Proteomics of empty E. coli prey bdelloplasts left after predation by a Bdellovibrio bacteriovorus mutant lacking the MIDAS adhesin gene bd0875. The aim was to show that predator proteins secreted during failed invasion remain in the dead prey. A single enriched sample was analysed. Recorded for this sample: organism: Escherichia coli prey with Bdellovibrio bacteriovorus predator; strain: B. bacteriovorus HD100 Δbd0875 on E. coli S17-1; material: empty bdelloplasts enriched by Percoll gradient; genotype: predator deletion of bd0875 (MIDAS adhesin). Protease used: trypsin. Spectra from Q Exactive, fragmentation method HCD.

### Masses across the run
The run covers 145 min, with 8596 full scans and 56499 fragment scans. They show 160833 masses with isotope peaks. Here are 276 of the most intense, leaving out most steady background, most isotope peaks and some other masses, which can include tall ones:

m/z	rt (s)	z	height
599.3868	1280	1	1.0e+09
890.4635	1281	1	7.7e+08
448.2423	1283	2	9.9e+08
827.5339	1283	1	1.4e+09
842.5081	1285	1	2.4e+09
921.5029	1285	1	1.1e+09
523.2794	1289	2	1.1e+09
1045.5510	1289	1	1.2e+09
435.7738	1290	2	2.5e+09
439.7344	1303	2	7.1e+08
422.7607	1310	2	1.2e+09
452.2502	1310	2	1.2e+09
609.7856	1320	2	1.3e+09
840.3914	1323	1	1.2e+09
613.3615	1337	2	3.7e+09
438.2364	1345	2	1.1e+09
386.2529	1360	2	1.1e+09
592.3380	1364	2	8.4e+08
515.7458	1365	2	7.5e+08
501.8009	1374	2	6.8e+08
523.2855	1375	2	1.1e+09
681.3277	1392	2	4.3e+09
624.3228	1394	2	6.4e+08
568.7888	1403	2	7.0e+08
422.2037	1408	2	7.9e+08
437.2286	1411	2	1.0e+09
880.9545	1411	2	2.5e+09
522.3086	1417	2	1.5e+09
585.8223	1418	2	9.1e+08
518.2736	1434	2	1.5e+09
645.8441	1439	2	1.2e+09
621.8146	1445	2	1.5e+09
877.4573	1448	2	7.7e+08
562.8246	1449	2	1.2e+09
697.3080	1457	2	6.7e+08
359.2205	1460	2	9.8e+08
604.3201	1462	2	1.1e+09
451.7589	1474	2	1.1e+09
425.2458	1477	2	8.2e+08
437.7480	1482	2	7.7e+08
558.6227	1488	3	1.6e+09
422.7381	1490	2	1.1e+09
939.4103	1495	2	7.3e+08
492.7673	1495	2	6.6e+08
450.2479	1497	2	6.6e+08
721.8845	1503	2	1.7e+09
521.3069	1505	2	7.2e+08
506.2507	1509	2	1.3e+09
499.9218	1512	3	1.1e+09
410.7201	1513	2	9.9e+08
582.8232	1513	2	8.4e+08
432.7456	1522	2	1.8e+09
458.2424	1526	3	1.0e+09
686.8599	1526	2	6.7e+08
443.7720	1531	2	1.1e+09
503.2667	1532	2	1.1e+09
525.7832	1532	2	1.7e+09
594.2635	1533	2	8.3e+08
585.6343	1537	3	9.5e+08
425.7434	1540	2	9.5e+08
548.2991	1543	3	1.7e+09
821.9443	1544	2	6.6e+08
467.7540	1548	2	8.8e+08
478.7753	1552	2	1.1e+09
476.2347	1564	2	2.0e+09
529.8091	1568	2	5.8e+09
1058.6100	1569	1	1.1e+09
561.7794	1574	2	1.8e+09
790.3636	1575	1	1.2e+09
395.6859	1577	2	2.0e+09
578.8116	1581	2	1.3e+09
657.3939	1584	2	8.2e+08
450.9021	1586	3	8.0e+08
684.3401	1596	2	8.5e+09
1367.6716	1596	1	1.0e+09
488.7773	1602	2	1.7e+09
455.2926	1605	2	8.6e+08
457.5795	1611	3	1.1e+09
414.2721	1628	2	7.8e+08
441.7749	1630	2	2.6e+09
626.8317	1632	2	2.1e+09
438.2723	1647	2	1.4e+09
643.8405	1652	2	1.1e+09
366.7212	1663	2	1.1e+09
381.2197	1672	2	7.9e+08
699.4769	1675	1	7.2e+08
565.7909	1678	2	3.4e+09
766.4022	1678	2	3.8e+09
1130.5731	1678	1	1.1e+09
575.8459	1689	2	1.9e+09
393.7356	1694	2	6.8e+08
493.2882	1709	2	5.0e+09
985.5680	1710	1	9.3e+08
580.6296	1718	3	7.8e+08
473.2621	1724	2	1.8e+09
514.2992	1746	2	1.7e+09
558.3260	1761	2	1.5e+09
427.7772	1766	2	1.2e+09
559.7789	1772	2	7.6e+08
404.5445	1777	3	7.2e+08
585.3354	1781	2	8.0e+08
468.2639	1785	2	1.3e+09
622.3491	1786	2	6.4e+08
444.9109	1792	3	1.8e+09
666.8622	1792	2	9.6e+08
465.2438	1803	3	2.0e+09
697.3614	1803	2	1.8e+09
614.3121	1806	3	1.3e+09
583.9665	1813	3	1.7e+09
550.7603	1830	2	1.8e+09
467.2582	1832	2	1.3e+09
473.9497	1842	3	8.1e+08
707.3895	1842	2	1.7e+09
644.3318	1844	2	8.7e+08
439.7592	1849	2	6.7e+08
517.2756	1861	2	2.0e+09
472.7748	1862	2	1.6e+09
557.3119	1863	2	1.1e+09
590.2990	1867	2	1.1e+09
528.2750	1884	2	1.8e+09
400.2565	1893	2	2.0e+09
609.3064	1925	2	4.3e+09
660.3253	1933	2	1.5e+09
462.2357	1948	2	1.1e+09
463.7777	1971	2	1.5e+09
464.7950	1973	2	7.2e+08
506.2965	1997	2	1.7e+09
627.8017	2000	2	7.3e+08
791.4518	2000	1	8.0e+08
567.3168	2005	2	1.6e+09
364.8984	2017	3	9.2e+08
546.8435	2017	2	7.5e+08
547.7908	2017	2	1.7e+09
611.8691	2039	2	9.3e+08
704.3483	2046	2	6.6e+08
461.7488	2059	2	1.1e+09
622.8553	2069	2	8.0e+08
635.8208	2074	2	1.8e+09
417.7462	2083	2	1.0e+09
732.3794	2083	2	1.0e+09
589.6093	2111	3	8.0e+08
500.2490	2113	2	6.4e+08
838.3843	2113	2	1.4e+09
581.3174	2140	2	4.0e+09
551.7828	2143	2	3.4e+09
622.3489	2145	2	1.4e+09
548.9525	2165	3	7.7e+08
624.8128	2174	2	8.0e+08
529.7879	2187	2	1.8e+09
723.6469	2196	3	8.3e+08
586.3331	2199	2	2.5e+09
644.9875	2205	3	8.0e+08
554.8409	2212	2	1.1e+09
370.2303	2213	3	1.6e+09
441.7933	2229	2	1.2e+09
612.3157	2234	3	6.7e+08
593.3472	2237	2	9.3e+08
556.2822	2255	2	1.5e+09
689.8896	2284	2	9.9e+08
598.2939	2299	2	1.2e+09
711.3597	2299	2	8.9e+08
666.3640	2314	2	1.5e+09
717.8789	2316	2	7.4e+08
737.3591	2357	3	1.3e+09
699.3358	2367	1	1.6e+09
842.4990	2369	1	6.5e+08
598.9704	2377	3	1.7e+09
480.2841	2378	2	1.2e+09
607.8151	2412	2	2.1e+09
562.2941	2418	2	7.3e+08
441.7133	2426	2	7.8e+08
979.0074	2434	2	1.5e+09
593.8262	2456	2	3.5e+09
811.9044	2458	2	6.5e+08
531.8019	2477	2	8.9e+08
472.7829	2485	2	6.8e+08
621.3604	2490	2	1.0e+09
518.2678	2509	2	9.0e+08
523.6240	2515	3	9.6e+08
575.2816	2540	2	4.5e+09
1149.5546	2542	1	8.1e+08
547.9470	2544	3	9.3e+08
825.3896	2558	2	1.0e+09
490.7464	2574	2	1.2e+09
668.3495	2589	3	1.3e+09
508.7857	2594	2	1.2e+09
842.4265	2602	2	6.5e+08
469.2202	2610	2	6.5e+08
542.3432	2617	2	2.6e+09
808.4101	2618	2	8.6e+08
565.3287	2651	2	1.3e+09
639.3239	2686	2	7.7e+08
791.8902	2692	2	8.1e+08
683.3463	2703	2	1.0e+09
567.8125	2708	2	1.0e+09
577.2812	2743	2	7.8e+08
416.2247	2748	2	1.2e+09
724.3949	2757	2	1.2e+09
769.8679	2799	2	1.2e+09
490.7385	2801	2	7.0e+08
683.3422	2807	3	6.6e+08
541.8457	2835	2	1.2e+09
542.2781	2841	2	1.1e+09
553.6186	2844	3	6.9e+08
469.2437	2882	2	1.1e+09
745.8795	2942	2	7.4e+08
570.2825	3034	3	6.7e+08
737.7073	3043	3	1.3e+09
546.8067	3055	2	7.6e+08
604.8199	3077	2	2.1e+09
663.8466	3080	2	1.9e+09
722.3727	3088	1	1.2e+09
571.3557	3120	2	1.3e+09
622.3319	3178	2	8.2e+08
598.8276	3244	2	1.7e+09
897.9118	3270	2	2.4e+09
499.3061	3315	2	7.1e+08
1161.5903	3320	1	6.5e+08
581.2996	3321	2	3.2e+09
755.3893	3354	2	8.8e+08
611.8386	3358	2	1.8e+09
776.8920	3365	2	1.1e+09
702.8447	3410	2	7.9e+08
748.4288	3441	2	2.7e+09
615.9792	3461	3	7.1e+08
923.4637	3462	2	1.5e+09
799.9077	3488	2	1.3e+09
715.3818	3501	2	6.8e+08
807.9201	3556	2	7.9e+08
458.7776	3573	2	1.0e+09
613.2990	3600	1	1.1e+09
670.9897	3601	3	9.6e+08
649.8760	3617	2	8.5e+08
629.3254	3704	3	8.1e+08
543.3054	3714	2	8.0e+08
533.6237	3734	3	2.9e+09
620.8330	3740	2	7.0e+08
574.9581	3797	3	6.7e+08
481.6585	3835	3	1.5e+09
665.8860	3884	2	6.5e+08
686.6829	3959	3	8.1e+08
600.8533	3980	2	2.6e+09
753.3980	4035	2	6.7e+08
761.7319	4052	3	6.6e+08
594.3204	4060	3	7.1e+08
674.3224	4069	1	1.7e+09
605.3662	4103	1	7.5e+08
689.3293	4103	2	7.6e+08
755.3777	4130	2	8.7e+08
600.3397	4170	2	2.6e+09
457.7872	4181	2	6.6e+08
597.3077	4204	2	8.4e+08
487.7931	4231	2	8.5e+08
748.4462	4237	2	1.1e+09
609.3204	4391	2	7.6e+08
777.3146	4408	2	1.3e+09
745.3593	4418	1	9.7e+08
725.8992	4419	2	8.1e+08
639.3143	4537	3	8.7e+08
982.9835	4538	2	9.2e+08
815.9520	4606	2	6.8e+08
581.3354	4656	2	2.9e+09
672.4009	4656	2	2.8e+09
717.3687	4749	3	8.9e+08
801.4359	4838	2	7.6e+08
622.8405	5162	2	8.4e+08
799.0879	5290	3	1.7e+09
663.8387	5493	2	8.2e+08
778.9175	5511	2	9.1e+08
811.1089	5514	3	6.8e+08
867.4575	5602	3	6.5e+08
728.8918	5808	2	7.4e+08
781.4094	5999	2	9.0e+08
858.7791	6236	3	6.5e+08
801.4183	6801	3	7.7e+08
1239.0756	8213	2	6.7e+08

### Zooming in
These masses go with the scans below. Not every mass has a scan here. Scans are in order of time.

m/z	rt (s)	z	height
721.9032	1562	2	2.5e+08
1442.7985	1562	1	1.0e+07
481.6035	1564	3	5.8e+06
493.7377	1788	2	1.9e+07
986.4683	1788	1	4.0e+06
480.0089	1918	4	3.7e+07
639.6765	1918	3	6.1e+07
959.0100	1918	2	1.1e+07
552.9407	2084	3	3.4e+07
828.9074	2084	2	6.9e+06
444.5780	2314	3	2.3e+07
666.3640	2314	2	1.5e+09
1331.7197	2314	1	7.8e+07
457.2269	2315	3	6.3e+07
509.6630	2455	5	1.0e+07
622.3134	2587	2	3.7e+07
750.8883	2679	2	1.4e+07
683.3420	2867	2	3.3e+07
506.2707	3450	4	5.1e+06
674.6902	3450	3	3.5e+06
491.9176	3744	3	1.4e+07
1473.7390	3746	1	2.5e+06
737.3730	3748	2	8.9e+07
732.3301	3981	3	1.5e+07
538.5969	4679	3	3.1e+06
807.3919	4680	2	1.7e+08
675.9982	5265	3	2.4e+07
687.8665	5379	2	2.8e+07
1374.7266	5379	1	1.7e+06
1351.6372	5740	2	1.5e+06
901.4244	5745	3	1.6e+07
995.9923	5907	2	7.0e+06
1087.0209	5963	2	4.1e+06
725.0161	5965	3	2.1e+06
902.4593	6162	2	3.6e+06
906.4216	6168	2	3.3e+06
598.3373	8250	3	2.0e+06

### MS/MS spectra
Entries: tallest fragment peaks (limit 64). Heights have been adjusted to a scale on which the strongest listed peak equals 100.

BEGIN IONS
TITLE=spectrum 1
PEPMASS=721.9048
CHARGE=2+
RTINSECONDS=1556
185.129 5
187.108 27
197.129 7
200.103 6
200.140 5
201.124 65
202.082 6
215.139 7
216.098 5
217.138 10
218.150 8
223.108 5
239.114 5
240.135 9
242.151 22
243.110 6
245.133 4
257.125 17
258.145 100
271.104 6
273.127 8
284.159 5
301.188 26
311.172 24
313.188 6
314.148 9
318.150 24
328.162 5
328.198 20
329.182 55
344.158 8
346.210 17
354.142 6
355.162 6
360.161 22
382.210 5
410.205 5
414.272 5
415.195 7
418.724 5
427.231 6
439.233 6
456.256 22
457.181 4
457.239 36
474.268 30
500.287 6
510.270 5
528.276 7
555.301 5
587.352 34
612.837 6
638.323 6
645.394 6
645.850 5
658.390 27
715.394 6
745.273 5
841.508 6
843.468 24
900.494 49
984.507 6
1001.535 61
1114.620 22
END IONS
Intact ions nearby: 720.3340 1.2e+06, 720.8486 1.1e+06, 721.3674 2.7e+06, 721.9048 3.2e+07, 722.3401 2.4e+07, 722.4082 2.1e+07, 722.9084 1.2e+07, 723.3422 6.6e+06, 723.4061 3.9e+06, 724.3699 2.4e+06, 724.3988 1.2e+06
Interpretation: SLGALTGGQALQQAK
Assignment confidence: confident, 99%
Assigned peaks:
185.129 int AL
197.129 int LT-18
200.103 int QA
200.140 y(2)-18
201.124 b(2)
215.139 int LT
216.098 int TGG
218.150 y(2)
240.135 b(3)-18
242.151 int LQ
243.110 int GGQ
257.125 int QQ
258.145 b(3)
301.188 a(4)
311.172 b(4)-18
313.188 int QAL
314.148 int GGQA
328.162 int QQA
328.198 y(3)-18
329.182 b(4)
344.158 int TGGQ
346.210 y(3)
456.256 y(4)-18
457.239 y(4)-17
474.268 y(4)
587.352 y(5)
612.837 y(13)-18^2+
658.390 y(6)
843.468 y(8)
900.494 y(9)
984.507 y(10)-17
1001.535 y(10)
1114.620 y(11)

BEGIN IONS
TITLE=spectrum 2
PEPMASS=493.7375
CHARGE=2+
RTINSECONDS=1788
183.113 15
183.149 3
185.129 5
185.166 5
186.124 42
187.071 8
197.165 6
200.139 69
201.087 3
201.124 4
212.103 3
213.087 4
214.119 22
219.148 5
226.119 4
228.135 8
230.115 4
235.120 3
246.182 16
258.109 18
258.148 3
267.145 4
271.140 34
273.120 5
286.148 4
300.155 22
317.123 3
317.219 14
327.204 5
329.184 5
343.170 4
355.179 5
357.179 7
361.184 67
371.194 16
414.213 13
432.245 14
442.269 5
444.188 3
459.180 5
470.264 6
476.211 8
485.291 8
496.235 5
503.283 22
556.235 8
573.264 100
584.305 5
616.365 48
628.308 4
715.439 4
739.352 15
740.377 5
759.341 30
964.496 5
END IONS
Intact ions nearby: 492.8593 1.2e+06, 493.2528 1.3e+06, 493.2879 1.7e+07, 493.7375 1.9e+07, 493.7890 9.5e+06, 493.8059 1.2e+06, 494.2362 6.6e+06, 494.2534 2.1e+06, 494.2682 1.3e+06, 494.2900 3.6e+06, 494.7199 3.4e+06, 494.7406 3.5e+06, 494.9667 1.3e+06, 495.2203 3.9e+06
Interpretation: NLWPDADR
Assignment confidence: fairly confident, 95%
Assigned peaks:
187.071 int DA
200.139 a(2)
213.087 int PD
228.135 b(2)
273.120 y(2)-17
343.170 y(3)-18
361.184 y(3)
414.213 b(3)
459.180 y(4)-17
476.211 y(4)
556.235 y(5)-17
573.264 y(5)
759.341 y(6)

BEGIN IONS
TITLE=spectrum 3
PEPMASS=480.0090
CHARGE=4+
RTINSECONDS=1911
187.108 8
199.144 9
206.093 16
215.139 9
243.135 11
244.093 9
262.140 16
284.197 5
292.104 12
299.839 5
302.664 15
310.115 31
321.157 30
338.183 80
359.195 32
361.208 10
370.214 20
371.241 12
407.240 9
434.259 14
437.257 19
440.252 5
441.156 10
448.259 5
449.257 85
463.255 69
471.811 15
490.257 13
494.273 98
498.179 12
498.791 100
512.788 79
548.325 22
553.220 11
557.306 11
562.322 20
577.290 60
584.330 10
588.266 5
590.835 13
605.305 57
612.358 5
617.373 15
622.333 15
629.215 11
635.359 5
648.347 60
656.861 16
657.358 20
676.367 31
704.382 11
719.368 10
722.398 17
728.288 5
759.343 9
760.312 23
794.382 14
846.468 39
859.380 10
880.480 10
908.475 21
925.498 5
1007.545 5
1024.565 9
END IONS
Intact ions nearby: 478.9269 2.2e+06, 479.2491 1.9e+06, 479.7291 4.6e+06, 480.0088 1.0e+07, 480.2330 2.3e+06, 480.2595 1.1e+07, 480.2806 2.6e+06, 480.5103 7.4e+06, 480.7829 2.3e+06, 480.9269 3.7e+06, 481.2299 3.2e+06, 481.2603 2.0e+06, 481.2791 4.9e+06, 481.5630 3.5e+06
Interpretation: ERRPLSWVVGDQGVYR
Assignment confidence: confident, 99%
Assigned peaks:
199.144 int VV
244.093 int DQ
321.157 y(2)-17
338.183 y(2)
361.208 b(6)-18^2+
370.214 b(6)^2+
437.257 y(3)
463.255 b(7)^2+
494.273 y(4)
512.788 b(8)^2+
562.322 b(9)^2+
590.835 b(10)^2+
605.305 y(5)-17
622.333 y(5)
635.359 b(5)-17
648.347 b(11)^2+
722.398 b(6)-17
794.382 y(7)
908.475 b(7)-17
925.498 b(7)
1007.545 b(8)-17
1024.565 b(8)

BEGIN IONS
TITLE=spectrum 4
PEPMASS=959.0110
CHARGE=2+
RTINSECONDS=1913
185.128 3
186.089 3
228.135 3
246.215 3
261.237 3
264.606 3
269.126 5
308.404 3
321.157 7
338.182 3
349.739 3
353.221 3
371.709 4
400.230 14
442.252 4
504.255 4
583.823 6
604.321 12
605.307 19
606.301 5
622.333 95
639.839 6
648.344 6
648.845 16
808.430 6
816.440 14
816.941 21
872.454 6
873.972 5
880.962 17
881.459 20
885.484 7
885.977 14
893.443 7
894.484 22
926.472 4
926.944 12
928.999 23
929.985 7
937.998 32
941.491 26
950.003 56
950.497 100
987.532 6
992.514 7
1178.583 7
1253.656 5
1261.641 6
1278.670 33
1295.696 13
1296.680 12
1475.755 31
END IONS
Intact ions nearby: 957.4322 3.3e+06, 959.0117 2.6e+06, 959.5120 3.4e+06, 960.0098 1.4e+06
The same neutral mass as scan 3, at another charge and at about the same time. Shared peaks include scan 3's b(11)^2+, y(2) and y(5).
Interpretation: ERRPLSWVVGDQGVYR
Assignment confidence: confident, 99%
Assigned peaks:
269.126 b(2)-17
321.157 y(2)-17
338.182 y(2)
442.252 b(3)
605.307 y(5)-17
622.333 y(5)
639.839 b(11)-17^2+
648.344 b(11)^2+
816.440 y(14)^2+
816.941 y(14)^2+ isotope
885.484 y(15)-18^2+
885.977 y(15)-17^2+
893.443 y(8)
894.484 y(15)^2+
950.003 parent-18^2+
950.497 parent-17^2+
992.514 y(9)
1178.583 y(10)
1278.670 b(11)-17
1295.696 b(11)
1475.755 y(13)

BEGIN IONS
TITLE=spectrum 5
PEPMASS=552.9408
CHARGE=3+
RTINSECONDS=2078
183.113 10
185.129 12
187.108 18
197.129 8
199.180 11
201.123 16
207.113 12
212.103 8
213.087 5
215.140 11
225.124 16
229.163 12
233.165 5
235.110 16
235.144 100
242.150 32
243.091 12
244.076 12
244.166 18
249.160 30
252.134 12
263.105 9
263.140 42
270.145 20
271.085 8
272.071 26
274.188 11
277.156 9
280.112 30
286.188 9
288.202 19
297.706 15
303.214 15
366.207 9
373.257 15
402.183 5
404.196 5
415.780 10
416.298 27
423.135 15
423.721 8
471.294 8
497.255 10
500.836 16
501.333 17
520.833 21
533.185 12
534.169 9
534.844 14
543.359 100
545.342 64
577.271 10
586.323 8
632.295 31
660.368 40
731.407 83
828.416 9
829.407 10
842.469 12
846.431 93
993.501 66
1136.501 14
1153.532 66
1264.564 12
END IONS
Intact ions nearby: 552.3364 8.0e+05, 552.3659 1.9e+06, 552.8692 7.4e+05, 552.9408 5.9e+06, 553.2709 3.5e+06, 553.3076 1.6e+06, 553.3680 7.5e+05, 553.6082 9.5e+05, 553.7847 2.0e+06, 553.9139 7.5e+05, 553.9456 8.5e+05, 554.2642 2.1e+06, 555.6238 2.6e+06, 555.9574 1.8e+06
Interpretation: VYLQC(cam)FDADELKR
Assignment confidence: confident, 99%
Assigned peaks:
235.110 int FD-28
235.144 a(2)
242.150 int LQ
249.160 int YL-28
263.105 int FD
263.140 b(2)
277.156 int YL
286.188 y(2)-17
303.214 y(2)
366.207 y(6)^2+
402.183 int LQC(cam)
416.298 y(3)
423.135 int C(cam)FD
423.721 y(7)^2+
497.255 y(8)^2+
545.342 y(4)
577.271 y(9)^2+
632.295 y(10)-18^2+
660.368 y(5)
731.407 y(6)
828.416 y(7)-18
829.407 y(7)-17
846.431 y(7)
993.501 y(8)
1136.501 y(9)-17
1153.532 y(9)
1264.564 y(10)-17

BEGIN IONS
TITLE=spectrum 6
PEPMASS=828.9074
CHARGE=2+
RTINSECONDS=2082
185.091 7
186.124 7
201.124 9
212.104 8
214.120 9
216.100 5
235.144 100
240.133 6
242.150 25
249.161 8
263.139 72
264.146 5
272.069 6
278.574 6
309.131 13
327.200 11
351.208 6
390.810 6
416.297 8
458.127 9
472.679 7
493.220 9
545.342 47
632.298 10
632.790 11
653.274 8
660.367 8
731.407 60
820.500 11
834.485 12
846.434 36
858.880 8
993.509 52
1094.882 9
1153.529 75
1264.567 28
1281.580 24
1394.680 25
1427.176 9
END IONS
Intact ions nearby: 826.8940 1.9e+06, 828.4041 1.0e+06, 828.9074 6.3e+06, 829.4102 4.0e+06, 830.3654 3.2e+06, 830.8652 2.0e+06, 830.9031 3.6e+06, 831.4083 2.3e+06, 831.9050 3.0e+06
Same neutral mass as scan 5, at another charge and at about the same time. The peaks in common include that scan's b(2), y(3), y(4), y(5), y(6), y(7), y(8) and y(9).
Interpretation: VYLQC(cam)FDADELKR
Assignment confidence: confident, 99%
Assigned peaks:
235.144 a(2)
242.150 int LQ
263.139 b(2)
416.297 y(3)
545.342 y(4)
632.298 y(10)-18^2+
632.790 y(10)-17^2+
660.367 y(5)
731.407 y(6)
846.434 y(7)
993.509 y(8)
1153.529 y(9)
1264.567 y(10)-17
1281.580 y(10)
1394.680 y(11)

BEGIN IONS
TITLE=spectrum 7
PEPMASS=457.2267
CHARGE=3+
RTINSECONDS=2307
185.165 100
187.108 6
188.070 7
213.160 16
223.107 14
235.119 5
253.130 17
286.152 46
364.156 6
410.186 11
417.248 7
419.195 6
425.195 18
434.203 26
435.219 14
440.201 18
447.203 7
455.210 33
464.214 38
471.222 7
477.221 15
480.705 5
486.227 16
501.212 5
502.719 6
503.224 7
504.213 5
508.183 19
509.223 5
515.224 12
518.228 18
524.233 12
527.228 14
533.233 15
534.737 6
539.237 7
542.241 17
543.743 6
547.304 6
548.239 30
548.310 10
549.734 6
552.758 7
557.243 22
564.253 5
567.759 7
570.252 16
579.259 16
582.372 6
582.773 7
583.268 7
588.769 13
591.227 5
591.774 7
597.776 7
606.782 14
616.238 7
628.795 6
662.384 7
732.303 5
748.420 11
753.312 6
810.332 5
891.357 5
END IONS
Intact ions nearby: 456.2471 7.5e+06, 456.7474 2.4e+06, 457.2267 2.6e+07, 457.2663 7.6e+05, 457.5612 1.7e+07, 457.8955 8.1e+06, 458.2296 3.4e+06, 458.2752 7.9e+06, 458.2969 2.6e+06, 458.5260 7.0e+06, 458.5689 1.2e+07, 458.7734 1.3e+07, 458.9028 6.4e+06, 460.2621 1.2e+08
Interpretation: LVADSITSQLER plus a calcium ion in place of two protons (+37.947 Da), site not determined
Assignment confidence: doubtful, 30%
Alternatives: another sequence or form [leaning, 70%]
Assigned peaks:
185.165 a(2)
213.160 b(2)
286.152 y(2)-18
417.248 y(3)
534.737 y(9)-18^2+
543.743 y(9)^2+
570.252 y(10)-18^2+
579.259 y(10)^2+
628.795 y(11)^2+

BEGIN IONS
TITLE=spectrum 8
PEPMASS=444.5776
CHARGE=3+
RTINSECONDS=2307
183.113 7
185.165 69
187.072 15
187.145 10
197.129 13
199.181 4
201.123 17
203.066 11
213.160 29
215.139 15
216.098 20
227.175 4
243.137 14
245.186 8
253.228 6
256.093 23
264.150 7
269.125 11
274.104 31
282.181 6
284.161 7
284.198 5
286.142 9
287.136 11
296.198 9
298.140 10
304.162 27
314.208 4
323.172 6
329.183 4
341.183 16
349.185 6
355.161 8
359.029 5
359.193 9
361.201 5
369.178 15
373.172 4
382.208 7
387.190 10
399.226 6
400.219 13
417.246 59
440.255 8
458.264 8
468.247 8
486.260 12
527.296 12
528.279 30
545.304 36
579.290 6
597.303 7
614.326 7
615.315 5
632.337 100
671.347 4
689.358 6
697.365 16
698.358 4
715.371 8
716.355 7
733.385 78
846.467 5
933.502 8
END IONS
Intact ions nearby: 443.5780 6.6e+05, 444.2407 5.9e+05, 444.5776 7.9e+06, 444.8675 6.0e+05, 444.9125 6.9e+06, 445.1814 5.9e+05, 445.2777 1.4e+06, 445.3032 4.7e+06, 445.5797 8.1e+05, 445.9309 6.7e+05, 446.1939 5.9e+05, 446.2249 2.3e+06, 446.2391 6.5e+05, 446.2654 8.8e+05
Interpretation: LVADSITSQLER
Assignment confidence: confident, 99%
Assigned peaks:
183.113 int SI-18
185.165 a(2)
187.072 int AD
187.145 int IT-28
197.129 int IT-18
201.123 int SI
203.066 int DS
213.160 b(2)
215.139 int IT
216.098 int SQ
256.093 int ADS-18
264.150 y(4)-18^2+
274.104 int ADS
284.198 b(3)
286.142 int VAD
287.136 y(2)-17
304.162 y(2)
329.183 int SQL
373.172 int VADS
387.190 int ADSI
399.226 b(4)
400.219 y(3)-17
417.246 y(3)
458.264 a(5)
468.247 b(5)-18
486.260 b(5)
527.296 y(4)-18
528.279 y(4)-17
545.304 y(4)
614.326 y(5)-18
615.315 y(5)-17
632.337 y(5)
715.371 y(6)-18
716.355 y(6)-17
733.385 y(6)
846.467 y(7)
933.502 y(8)

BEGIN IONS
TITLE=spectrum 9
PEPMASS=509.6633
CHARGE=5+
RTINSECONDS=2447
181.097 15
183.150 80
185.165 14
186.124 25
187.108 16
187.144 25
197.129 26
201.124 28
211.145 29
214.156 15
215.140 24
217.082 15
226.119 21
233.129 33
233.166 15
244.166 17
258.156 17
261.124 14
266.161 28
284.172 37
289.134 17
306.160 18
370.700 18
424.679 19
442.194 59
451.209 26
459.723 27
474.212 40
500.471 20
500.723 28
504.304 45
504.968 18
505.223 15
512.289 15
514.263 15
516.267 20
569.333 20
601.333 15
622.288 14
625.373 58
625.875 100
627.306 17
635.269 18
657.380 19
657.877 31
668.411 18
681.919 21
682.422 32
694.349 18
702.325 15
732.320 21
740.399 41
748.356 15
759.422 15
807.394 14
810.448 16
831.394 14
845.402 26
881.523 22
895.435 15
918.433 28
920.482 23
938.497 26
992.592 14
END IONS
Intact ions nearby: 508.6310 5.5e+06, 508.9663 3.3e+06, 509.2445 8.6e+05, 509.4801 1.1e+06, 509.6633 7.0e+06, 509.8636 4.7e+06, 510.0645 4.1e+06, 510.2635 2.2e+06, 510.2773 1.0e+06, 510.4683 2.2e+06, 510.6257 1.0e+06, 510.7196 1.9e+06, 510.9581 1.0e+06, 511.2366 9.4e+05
Interpretation: LGKPQTDPTLEWFLSHC(cam)HIHK
Assignment confidence: fairly confident, 90%
Assigned peaks:
266.161 y(2)-18
284.172 y(2)
370.700 b(7)^2+
442.194 int PQTD
451.209 y(7)-17^2+
459.723 y(7)^2+
516.267 y(8)^2+
625.373 b(6)
694.349 y(5)
740.399 b(7)
831.394 y(6)
918.433 y(7)
920.482 b(9)-18
938.497 b(9)

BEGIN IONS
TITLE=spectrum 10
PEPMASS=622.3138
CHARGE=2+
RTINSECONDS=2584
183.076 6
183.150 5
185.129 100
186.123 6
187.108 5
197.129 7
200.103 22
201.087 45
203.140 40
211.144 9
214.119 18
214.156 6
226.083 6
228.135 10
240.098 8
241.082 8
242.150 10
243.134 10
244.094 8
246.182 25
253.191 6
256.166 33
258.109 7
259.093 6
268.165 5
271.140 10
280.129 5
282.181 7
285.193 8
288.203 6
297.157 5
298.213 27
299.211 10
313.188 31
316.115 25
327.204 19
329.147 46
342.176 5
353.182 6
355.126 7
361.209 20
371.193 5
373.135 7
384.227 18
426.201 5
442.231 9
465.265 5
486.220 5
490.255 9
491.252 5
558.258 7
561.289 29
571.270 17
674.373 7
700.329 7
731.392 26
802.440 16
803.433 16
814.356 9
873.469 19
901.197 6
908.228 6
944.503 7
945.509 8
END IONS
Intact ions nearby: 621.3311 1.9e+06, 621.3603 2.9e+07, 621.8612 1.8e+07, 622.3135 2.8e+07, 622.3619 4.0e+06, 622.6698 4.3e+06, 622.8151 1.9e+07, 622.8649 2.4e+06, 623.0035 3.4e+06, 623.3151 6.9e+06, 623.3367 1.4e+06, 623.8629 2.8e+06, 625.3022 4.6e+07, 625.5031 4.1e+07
Interpretation: no peptide assigned
A peptide near this m/z would explain some peaks: AILAAAGIAEDVK, charge 2, m/z 621.36; its peaks: b(2) 185.129, y(2) 246.182, b(3) 298.213, y(3) 361.209, y(5) 561.289, y(6) 674.373, y(7) 731.392, y(9) 873.469, y(10) 944.503

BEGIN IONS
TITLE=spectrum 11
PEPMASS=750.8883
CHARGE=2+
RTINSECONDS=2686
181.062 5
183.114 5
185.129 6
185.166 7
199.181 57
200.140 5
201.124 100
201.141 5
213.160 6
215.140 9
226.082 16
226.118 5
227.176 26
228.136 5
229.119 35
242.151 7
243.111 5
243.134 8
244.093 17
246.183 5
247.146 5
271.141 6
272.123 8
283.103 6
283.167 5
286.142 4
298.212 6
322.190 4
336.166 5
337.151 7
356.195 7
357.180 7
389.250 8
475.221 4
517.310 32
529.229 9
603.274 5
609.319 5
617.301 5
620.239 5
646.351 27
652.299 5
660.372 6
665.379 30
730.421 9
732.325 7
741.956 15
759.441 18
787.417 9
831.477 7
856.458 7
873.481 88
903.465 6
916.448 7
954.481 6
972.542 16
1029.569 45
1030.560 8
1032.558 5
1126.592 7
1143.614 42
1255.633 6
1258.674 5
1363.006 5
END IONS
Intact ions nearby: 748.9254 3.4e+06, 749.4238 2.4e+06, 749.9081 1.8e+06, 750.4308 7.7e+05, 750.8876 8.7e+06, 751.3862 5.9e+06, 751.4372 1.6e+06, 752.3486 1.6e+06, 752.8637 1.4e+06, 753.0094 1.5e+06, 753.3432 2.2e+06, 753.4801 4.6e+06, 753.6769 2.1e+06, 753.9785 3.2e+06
Interpretation: DLENGVNLEQTIR
Assignment confidence: confident, 99%
Assigned peaks:
200.140 int NL-28
201.124 a(2)
215.140 int TI
226.082 int EN-18
228.136 int NL
229.119 b(2)
243.134 int LE
244.093 int EN
271.141 int NGV
357.180 int LEN
389.250 y(3)
517.310 y(4)
529.229 b(5)
646.351 y(5)
759.441 y(6)
856.458 y(7)-17
873.481 y(7)
972.542 y(8)
1029.569 y(9)
1126.592 y(10)-17
1143.614 y(10)
1255.633 y(11)-17

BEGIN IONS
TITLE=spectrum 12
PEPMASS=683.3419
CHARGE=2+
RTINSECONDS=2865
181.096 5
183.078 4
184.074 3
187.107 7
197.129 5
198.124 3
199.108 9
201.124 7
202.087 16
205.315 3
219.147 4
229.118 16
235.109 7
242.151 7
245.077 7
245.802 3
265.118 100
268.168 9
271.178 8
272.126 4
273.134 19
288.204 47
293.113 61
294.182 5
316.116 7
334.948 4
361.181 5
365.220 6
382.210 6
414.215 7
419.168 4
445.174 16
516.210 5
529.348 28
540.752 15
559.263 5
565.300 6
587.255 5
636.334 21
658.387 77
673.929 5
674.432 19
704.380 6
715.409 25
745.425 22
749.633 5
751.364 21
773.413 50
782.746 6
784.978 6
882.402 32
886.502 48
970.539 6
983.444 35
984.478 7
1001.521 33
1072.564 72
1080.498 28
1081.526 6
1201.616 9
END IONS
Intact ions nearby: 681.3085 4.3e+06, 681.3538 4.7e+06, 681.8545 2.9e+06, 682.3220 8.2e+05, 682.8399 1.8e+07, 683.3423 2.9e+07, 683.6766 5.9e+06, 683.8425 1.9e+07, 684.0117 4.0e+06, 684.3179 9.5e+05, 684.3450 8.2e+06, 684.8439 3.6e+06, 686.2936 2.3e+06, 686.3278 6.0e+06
Interpretation: VSVPTMDAAEAFK
Assignment confidence: confident, 99%
Assigned peaks:
187.107 b(2)
268.168 b(3)-18
294.182 y(2)
365.220 y(3)
540.752 y(10)^2+
565.300 y(5)
636.334 y(6)
751.364 y(7)
882.402 y(8)
983.444 y(9)
1080.498 y(10)

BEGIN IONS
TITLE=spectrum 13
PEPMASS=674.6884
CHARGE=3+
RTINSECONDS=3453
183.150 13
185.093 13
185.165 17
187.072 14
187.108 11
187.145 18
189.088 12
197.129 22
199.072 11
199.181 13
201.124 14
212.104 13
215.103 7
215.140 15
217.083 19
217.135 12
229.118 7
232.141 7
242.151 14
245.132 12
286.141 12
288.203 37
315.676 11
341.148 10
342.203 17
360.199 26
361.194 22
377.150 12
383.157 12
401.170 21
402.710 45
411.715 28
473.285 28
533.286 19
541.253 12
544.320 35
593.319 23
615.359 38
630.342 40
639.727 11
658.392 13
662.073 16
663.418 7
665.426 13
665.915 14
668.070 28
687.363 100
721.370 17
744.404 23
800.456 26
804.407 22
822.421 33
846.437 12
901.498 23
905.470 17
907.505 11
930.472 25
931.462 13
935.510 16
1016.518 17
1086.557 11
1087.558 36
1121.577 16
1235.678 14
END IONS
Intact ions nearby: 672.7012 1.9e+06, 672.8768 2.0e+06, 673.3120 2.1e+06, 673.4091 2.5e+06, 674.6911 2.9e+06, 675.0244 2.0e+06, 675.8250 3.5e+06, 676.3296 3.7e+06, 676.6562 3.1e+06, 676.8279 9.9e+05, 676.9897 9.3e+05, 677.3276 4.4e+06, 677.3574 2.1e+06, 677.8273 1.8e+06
Interpretation: RHGLEQTIADTLGPGGIMR
Assignment confidence: confident, 99%
Assigned peaks:
212.104 int GPG
315.676 y(6)^2+
361.194 b(6)^2+
402.710 b(7)-18^2+
411.715 b(7)^2+
533.286 y(5)
593.319 b(5)
630.342 y(6)
687.363 y(7)
721.370 b(6)
800.456 y(8)
804.407 b(7)-18
822.421 b(7)
901.498 y(9)
935.510 b(8)
1016.518 y(10)
1087.558 y(11)
1121.577 b(10)

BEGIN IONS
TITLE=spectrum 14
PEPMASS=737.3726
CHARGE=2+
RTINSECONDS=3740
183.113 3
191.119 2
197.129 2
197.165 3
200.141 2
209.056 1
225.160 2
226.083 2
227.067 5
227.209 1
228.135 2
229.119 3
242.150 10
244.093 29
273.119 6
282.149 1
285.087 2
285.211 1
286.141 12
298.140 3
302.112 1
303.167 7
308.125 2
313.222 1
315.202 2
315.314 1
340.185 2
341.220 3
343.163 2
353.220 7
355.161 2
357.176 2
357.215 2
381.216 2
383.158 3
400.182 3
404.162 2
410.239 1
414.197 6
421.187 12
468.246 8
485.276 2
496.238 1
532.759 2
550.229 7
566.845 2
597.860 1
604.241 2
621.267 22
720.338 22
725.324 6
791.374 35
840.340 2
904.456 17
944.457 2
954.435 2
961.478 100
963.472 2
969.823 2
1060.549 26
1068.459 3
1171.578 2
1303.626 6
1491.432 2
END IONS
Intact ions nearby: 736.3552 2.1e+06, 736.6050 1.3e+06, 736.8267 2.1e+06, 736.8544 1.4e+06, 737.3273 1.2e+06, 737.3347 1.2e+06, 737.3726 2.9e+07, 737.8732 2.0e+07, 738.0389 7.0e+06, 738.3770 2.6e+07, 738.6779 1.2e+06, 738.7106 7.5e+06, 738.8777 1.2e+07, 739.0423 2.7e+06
Interpretation: GIDQVGLAVAEMDR
Assignment confidence: confident, 99%
Assigned peaks:
200.141 int QV-28
228.135 int QV
229.119 int ID
242.150 int GLA
244.093 int DQ
273.119 y(2)-17
286.141 b(3)
341.220 int VGLA
343.163 int DQV
357.176 int IDQ
400.182 int DQVG
404.162 y(3)-17
414.197 b(4)
421.187 y(3)
496.238 b(5)-17
550.229 y(4)
604.241 y(5)-17
621.267 y(5)
720.338 y(6)
791.374 y(7)
904.456 y(8)
944.457 y(9)-17
961.478 y(9)
1060.549 y(10)
1171.578 y(11)-17
1303.626 y(12)

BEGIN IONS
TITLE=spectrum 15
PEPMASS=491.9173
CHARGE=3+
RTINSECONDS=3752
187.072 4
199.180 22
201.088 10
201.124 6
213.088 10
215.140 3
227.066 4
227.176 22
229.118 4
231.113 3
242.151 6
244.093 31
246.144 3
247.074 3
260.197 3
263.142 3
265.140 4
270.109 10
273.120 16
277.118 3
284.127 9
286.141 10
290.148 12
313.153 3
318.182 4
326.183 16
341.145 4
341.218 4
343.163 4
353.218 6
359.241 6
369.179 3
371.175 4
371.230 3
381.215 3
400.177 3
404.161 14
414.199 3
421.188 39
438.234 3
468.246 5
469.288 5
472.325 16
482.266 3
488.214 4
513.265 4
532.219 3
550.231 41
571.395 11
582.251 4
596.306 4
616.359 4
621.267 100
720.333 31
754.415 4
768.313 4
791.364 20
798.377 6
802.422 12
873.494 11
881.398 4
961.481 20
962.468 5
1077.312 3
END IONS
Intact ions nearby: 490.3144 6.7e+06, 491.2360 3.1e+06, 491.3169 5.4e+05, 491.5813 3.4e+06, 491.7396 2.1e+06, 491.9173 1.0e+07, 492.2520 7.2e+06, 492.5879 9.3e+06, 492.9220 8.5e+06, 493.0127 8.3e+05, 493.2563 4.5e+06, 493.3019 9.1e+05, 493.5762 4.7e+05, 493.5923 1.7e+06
The same neutral mass as scan 14, in a different charge state and at about the same time. Shared peaks include that scan's b(3), b(4), y(3), y(4), y(5), y(6), y(7) and y(9).
Interpretation: GIDQVGLAVAEMDR
Assignment confidence: confident, 99%
Assigned peaks:
201.088 int AE
201.124 int ID-28
229.118 int ID
242.151 int GLA
244.093 int DQ
247.074 int MD
273.120 y(2)-17
286.141 b(3)
290.148 y(2)
341.218 int VGLA
343.163 int DQV
404.161 y(3)-17
414.199 b(4)
421.188 y(3)
513.265 b(5)
532.219 y(4)-18
550.231 y(4)
621.267 y(5)
720.333 y(6)
754.415 b(8)
791.364 y(7)
961.481 y(9)

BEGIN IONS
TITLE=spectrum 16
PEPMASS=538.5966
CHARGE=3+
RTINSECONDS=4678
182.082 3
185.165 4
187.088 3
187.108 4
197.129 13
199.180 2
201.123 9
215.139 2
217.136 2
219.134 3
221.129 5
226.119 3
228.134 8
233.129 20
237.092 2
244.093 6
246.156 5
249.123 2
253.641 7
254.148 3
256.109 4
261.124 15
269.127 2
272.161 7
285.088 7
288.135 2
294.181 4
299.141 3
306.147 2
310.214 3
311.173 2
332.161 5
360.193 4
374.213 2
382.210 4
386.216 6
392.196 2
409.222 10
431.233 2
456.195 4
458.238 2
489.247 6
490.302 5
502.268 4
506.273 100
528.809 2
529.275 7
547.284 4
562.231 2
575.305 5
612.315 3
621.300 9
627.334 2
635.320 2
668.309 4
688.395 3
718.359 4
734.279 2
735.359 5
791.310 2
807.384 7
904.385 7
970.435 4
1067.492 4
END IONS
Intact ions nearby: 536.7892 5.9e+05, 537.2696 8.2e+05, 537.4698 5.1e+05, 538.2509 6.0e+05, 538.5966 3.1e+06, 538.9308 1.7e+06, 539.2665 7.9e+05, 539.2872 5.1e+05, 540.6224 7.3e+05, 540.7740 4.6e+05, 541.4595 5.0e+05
Interpretation: FTGLGAPYWDPYAR
Assignment confidence: confident, 99%
Assigned peaks:
221.129 a(2)
226.119 int GAP
228.134 int GLG
233.129 int PY-28
246.156 y(2)
249.123 b(2)
253.641 y(4)^2+
254.148 int TGL-18
261.124 int PY
272.161 int TGL
288.135 b(3)-18
306.147 b(3)
332.161 int APY
392.196 y(3)-17
409.222 y(3)
458.238 b(5)-18
489.247 y(4)-17
506.273 y(4)
529.275 b(6)-18
547.284 b(6)
562.231 int PYWD
621.300 y(5)
807.384 y(6)
970.435 y(7)
1067.492 y(8)

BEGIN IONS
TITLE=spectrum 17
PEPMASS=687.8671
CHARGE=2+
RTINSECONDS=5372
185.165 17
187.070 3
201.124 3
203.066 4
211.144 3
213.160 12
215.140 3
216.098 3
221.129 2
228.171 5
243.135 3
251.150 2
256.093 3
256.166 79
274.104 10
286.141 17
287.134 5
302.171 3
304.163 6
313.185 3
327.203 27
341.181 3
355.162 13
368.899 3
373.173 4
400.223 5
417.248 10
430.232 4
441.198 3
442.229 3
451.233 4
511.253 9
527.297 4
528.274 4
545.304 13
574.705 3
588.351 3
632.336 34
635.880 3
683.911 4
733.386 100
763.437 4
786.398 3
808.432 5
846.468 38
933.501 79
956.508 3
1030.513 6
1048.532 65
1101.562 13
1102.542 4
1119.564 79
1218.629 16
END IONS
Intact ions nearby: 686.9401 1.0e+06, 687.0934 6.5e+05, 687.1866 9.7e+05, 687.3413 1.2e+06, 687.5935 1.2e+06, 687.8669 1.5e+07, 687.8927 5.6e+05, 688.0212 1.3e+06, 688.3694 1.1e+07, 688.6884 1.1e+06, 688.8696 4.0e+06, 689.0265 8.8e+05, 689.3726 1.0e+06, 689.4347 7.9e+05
Relative to scan 8, this peptide measures about 43.01 Da heavier. Recurring here: that scan's y(2), y(3), y(4), y(5), y(6), y(7) and y(8). Shifted by that mass: that scan's b(2) to 256.166, b(3) to 327.203, b(4) to 442.229.
Interpretation: (carb)-LVADSITSQLER
Assignment confidence: fairly confident, 85%
Alternatives: another sequence or form [doubtful, 15%]
Assigned peaks:
187.070 int AD
201.124 int SI
203.066 int DS
215.140 int IT
216.098 int SQ
228.171 a(2)
243.135 int LE
256.093 int ADS-18
256.166 b(2)
274.104 int ADS
286.141 int VAD
287.134 y(2)-17
302.171 int SIT
304.163 y(2)
327.203 b(3)
373.173 int VADS
400.223 y(3)-17
417.248 y(3)
430.232 int ITSQ
442.229 b(4)
511.253 b(5)-18
527.297 y(4)-18
528.274 y(4)-17
545.304 y(4)
632.336 y(5)
733.386 y(6)
846.468 y(7)
933.501 y(8)
1030.513 y(9)-18
1048.532 y(9)
1101.562 y(10)-18
1102.542 y(10)-17
1119.564 y(10)
1218.629 y(11)

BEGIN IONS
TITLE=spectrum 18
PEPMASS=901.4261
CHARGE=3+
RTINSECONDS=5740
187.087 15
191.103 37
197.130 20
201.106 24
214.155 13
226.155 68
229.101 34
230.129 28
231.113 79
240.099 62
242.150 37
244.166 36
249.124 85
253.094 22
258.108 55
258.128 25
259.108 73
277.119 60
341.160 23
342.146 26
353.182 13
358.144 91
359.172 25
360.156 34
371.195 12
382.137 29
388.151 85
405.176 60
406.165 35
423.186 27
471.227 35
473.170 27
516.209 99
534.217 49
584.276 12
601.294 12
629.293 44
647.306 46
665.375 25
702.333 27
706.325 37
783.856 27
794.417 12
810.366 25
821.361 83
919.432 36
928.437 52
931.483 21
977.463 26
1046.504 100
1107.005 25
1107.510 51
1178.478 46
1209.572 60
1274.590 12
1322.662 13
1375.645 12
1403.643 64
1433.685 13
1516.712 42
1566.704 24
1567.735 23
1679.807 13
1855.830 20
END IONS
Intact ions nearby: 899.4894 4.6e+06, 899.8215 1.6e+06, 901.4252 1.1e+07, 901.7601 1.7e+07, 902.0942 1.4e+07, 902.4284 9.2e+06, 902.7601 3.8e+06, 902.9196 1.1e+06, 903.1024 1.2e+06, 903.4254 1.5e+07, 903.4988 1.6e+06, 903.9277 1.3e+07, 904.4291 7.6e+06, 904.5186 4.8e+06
Interpretation: EFEQIYPKPGWVEHDPMEIWAT
Assignment confidence: fairly confident, 90%
Assigned peaks:
191.103 y(2)
249.124 a(2)
259.108 b(2)-18
277.119 b(2)
341.160 int PGW
353.182 int EQI-18
358.144 int PME
359.172 y(3)-18
371.195 int EQI
382.137 int EHD
388.151 b(3)-18
405.176 int FEQ
406.165 b(3)
471.227 int PMEI
473.170 int DPME
516.209 b(4)-18
534.217 b(4)
601.294 y(5)-18
629.293 b(5)-18
647.306 b(5)
665.375 int PKPGWV
810.366 b(6)
919.432 b(15)-18^2+
928.437 b(15)^2+
1107.005 b(18)^2+
1107.510 b(18)^2+ isotope

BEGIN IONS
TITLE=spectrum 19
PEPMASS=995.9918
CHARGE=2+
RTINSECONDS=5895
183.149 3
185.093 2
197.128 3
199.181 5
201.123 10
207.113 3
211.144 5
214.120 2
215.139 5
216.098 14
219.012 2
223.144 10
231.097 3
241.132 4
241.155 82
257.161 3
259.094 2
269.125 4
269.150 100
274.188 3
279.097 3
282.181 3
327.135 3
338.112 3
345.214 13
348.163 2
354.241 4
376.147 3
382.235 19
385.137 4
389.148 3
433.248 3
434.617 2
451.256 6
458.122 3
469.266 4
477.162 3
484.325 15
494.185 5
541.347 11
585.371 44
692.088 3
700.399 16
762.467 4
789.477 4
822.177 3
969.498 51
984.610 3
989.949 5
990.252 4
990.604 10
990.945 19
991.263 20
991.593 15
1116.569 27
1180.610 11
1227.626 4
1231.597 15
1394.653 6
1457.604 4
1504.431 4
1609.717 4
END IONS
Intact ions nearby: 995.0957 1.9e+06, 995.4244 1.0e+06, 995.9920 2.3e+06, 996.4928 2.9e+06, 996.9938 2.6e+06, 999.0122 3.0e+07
Interpretation: (+26)-ELLSQYDFPGDDTPIVR
Assignment confidence: fairly confident, 90%
Assigned peaks:
183.149 int PI-28
201.123 int LS
211.144 int PI
216.098 int SQ
241.155 a(2)
257.161 y(2)-17
269.150 b(2)
274.188 y(2)
279.097 int YD
354.241 a(3)
382.235 b(3)
385.137 int PGDD
451.256 b(4)-18
469.266 b(4)
484.325 y(4)
494.185 int SQYD
585.371 y(5)
700.399 y(6)
969.498 y(9)
1116.569 y(10)
1231.597 y(11)
1394.653 y(12)

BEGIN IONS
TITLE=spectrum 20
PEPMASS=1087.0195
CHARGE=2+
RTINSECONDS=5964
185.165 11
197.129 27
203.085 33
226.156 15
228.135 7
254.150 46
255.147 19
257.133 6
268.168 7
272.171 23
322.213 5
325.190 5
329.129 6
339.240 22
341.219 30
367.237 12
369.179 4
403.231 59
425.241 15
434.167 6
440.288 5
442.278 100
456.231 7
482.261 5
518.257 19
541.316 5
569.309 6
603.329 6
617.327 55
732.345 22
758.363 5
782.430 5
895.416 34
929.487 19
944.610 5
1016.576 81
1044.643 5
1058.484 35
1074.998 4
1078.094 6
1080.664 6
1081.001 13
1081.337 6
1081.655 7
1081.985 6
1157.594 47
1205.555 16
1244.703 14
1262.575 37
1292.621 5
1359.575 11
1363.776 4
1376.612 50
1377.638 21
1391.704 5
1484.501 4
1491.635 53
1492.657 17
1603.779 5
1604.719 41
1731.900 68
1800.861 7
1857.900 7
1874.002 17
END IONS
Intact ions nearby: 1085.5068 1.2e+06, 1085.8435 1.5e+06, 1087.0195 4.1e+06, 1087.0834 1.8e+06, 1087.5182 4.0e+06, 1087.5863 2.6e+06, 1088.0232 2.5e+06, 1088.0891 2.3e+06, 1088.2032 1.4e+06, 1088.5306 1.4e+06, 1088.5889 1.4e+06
Interpretation: MAIGPVIDNGFYYDVDLDR
Assignment confidence: confident, 99%
Assigned peaks:
203.085 b(2)
254.150 int GPV
268.168 int IGP
367.237 int IGPV
403.231 y(3)
425.241 int PVID
434.167 int DNGF
518.257 y(4)
541.316 a(6)
569.309 b(6)
617.327 y(5)
732.345 y(6)
895.416 y(7)
1058.484 y(8)
1205.555 y(9)
1262.575 y(10)
1359.575 y(11)-17
1376.612 y(11)
1491.635 y(12)
1604.719 y(13)
1800.861 y(15)
1857.900 y(16)

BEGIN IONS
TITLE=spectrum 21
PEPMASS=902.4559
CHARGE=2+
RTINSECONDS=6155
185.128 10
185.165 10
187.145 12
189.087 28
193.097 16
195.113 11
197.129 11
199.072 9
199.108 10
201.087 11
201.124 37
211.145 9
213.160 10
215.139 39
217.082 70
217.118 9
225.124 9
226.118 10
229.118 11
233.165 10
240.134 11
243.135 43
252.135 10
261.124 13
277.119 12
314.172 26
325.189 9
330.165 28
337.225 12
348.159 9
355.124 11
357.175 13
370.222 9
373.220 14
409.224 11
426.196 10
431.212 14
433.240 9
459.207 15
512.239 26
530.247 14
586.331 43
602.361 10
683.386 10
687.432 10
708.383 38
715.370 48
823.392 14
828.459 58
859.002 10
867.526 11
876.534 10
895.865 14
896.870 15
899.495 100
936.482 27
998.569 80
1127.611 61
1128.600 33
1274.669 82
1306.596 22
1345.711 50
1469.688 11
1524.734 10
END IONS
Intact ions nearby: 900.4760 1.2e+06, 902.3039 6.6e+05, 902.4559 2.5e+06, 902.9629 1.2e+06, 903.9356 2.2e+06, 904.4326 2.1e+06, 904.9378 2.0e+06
Interpretation: SELEAFEVALENVRPT
Assignment confidence: confident, 99%
Assigned peaks:
185.128 int AL
189.087 a(2)
199.072 b(2)-18
199.108 y(2)-18
201.087 int EA
201.124 int EV-28
215.139 int EL-28
217.082 b(2)
217.118 y(2)
225.124 int EL-18
229.118 int EV
243.135 int EL
277.119 int FE
314.172 int LEA
330.165 b(3)
357.175 int LEN
370.222 int NVR
373.220 y(3)
431.212 a(4)
459.207 b(4)
512.239 b(5)-18
530.247 b(5)
586.331 y(5)
715.370 y(6)
828.459 y(7)
899.495 y(8)
998.569 y(9)
1127.611 y(10)
1274.669 y(11)
1345.711 y(12)

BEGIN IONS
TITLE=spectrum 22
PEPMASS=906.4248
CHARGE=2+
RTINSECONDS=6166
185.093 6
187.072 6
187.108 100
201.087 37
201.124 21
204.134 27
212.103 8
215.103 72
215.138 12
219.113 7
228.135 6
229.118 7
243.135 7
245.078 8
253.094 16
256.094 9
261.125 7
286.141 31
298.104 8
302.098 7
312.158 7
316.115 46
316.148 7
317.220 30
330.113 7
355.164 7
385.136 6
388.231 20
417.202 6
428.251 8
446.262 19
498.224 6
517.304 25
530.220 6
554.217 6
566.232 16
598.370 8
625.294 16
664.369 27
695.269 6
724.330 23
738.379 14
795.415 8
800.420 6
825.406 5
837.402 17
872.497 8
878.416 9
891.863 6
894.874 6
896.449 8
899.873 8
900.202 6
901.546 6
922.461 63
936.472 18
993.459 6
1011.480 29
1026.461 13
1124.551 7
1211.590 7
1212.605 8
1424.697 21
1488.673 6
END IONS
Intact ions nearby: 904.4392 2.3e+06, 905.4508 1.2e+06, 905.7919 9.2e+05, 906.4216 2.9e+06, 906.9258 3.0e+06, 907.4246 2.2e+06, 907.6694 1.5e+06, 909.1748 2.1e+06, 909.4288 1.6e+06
Interpretation: DVAEDASIDTMFAELGK
Assignment confidence: confident, 99%
Assigned peaks:
187.072 int DA
187.108 a(2)
201.087 int AE
201.124 int SI
204.134 y(2)
215.103 b(2)
215.138 int EL-28
219.113 int FA
229.118 int ID
243.135 int EL
245.078 int ED
286.141 b(3)
298.104 int AED-18
316.115 int AED
317.220 y(3)
417.202 int SIDT
428.251 y(4)-18
446.262 y(4)
517.304 y(5)
664.369 y(6)
795.415 y(7)
896.449 y(8)
993.459 y(9)-18
1011.480 y(9)
1124.551 y(10)
1211.590 y(11)

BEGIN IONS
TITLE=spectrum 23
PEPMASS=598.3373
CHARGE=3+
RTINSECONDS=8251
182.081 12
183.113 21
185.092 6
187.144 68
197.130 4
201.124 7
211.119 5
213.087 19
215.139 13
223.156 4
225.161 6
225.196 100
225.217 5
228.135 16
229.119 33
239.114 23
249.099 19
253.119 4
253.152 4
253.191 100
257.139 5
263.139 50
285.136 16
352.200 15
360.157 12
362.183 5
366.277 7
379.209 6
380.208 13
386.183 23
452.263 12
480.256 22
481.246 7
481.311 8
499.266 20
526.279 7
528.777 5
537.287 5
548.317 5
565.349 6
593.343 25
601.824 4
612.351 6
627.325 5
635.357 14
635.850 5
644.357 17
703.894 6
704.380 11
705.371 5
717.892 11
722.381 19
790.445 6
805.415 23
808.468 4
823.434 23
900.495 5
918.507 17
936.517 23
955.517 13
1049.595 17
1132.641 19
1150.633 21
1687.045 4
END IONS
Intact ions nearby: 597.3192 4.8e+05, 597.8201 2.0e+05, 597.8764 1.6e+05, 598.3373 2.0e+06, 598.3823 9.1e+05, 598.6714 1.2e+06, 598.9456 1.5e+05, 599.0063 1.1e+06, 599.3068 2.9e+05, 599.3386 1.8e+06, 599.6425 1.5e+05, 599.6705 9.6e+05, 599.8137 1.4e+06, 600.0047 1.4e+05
Interpretation: TLQHIETLITHFLQV
Assignment confidence: confident, 99%
Assigned peaks:
187.144 a(2)
197.130 b(2)-18
215.139 b(2)
228.135 y(2)-18
229.119 y(2)-17
352.200 int ITH
379.209 int LQH
386.183 int THF
452.263 a(4)
480.256 b(4)
499.266 int ITHF
526.279 int HFLQ
565.349 a(5)
593.343 b(5)
635.357 b(11)-18^2+
635.850 b(11)-17^2+
644.357 b(11)^2+
704.380 b(6)-18
717.892 b(12)^2+
722.381 b(6)
805.415 b(7)-18
823.434 b(7)
918.507 b(8)-18
936.517 b(8)
1049.595 b(9)
1132.641 b(10)-18
1150.633 b(10)

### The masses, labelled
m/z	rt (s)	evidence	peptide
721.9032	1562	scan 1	SLGALTGGQALQQAK
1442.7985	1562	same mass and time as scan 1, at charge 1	SLGALTGGQALQQAK
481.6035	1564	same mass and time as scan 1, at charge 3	SLGALTGGQALQQAK
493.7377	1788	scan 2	NLWPDADR
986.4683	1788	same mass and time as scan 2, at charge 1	NLWPDADR
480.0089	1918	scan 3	ERRPLSWVVGDQGVYR
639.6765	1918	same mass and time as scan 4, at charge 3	ERRPLSWVVGDQGVYR
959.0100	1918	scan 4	ERRPLSWVVGDQGVYR
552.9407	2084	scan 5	VYLQC(cam)FDADELKR
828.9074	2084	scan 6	VYLQC(cam)FDADELKR
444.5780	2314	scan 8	LVADSITSQLER
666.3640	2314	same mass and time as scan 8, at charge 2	LVADSITSQLER
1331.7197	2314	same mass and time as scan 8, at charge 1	LVADSITSQLER
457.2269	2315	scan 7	LVADSITSQLER with a calcium ion in place of two protons (+37.947 Da); the site is not settled (only a guess)
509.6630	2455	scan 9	LGKPQTDPTLEWFLSHC(cam)HIHK
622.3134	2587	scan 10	unassigned
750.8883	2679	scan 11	DLENGVNLEQTIR
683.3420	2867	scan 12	VSVPTMDAAEAFK
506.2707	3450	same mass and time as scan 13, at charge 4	RHGLEQTIADTLGPGGIMR
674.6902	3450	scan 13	RHGLEQTIADTLGPGGIMR
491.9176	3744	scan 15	GIDQVGLAVAEMDR
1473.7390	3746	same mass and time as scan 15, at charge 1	GIDQVGLAVAEMDR
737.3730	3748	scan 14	GIDQVGLAVAEMDR
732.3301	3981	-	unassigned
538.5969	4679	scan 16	FTGLGAPYWDPYAR
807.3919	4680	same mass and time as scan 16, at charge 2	FTGLGAPYWDPYAR
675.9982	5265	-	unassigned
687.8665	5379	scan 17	(carb)-LVADSITSQLER
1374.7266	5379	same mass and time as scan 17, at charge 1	(carb)-LVADSITSQLER
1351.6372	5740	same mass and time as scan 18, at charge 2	EFEQIYPKPGWVEHDPMEIWAT
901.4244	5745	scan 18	EFEQIYPKPGWVEHDPMEIWAT
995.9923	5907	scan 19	(+26)-ELLSQYDFPGDDTPIVR
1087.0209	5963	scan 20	MAIGPVIDNGFYYDVDLDR
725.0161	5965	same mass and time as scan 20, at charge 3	MAIGPVIDNGFYYDVDLDR
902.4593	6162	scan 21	SELEAFEVALENVRPT
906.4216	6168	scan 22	DVAEDASIDTMFAELGK
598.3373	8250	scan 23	TLQHIETLITHFLQV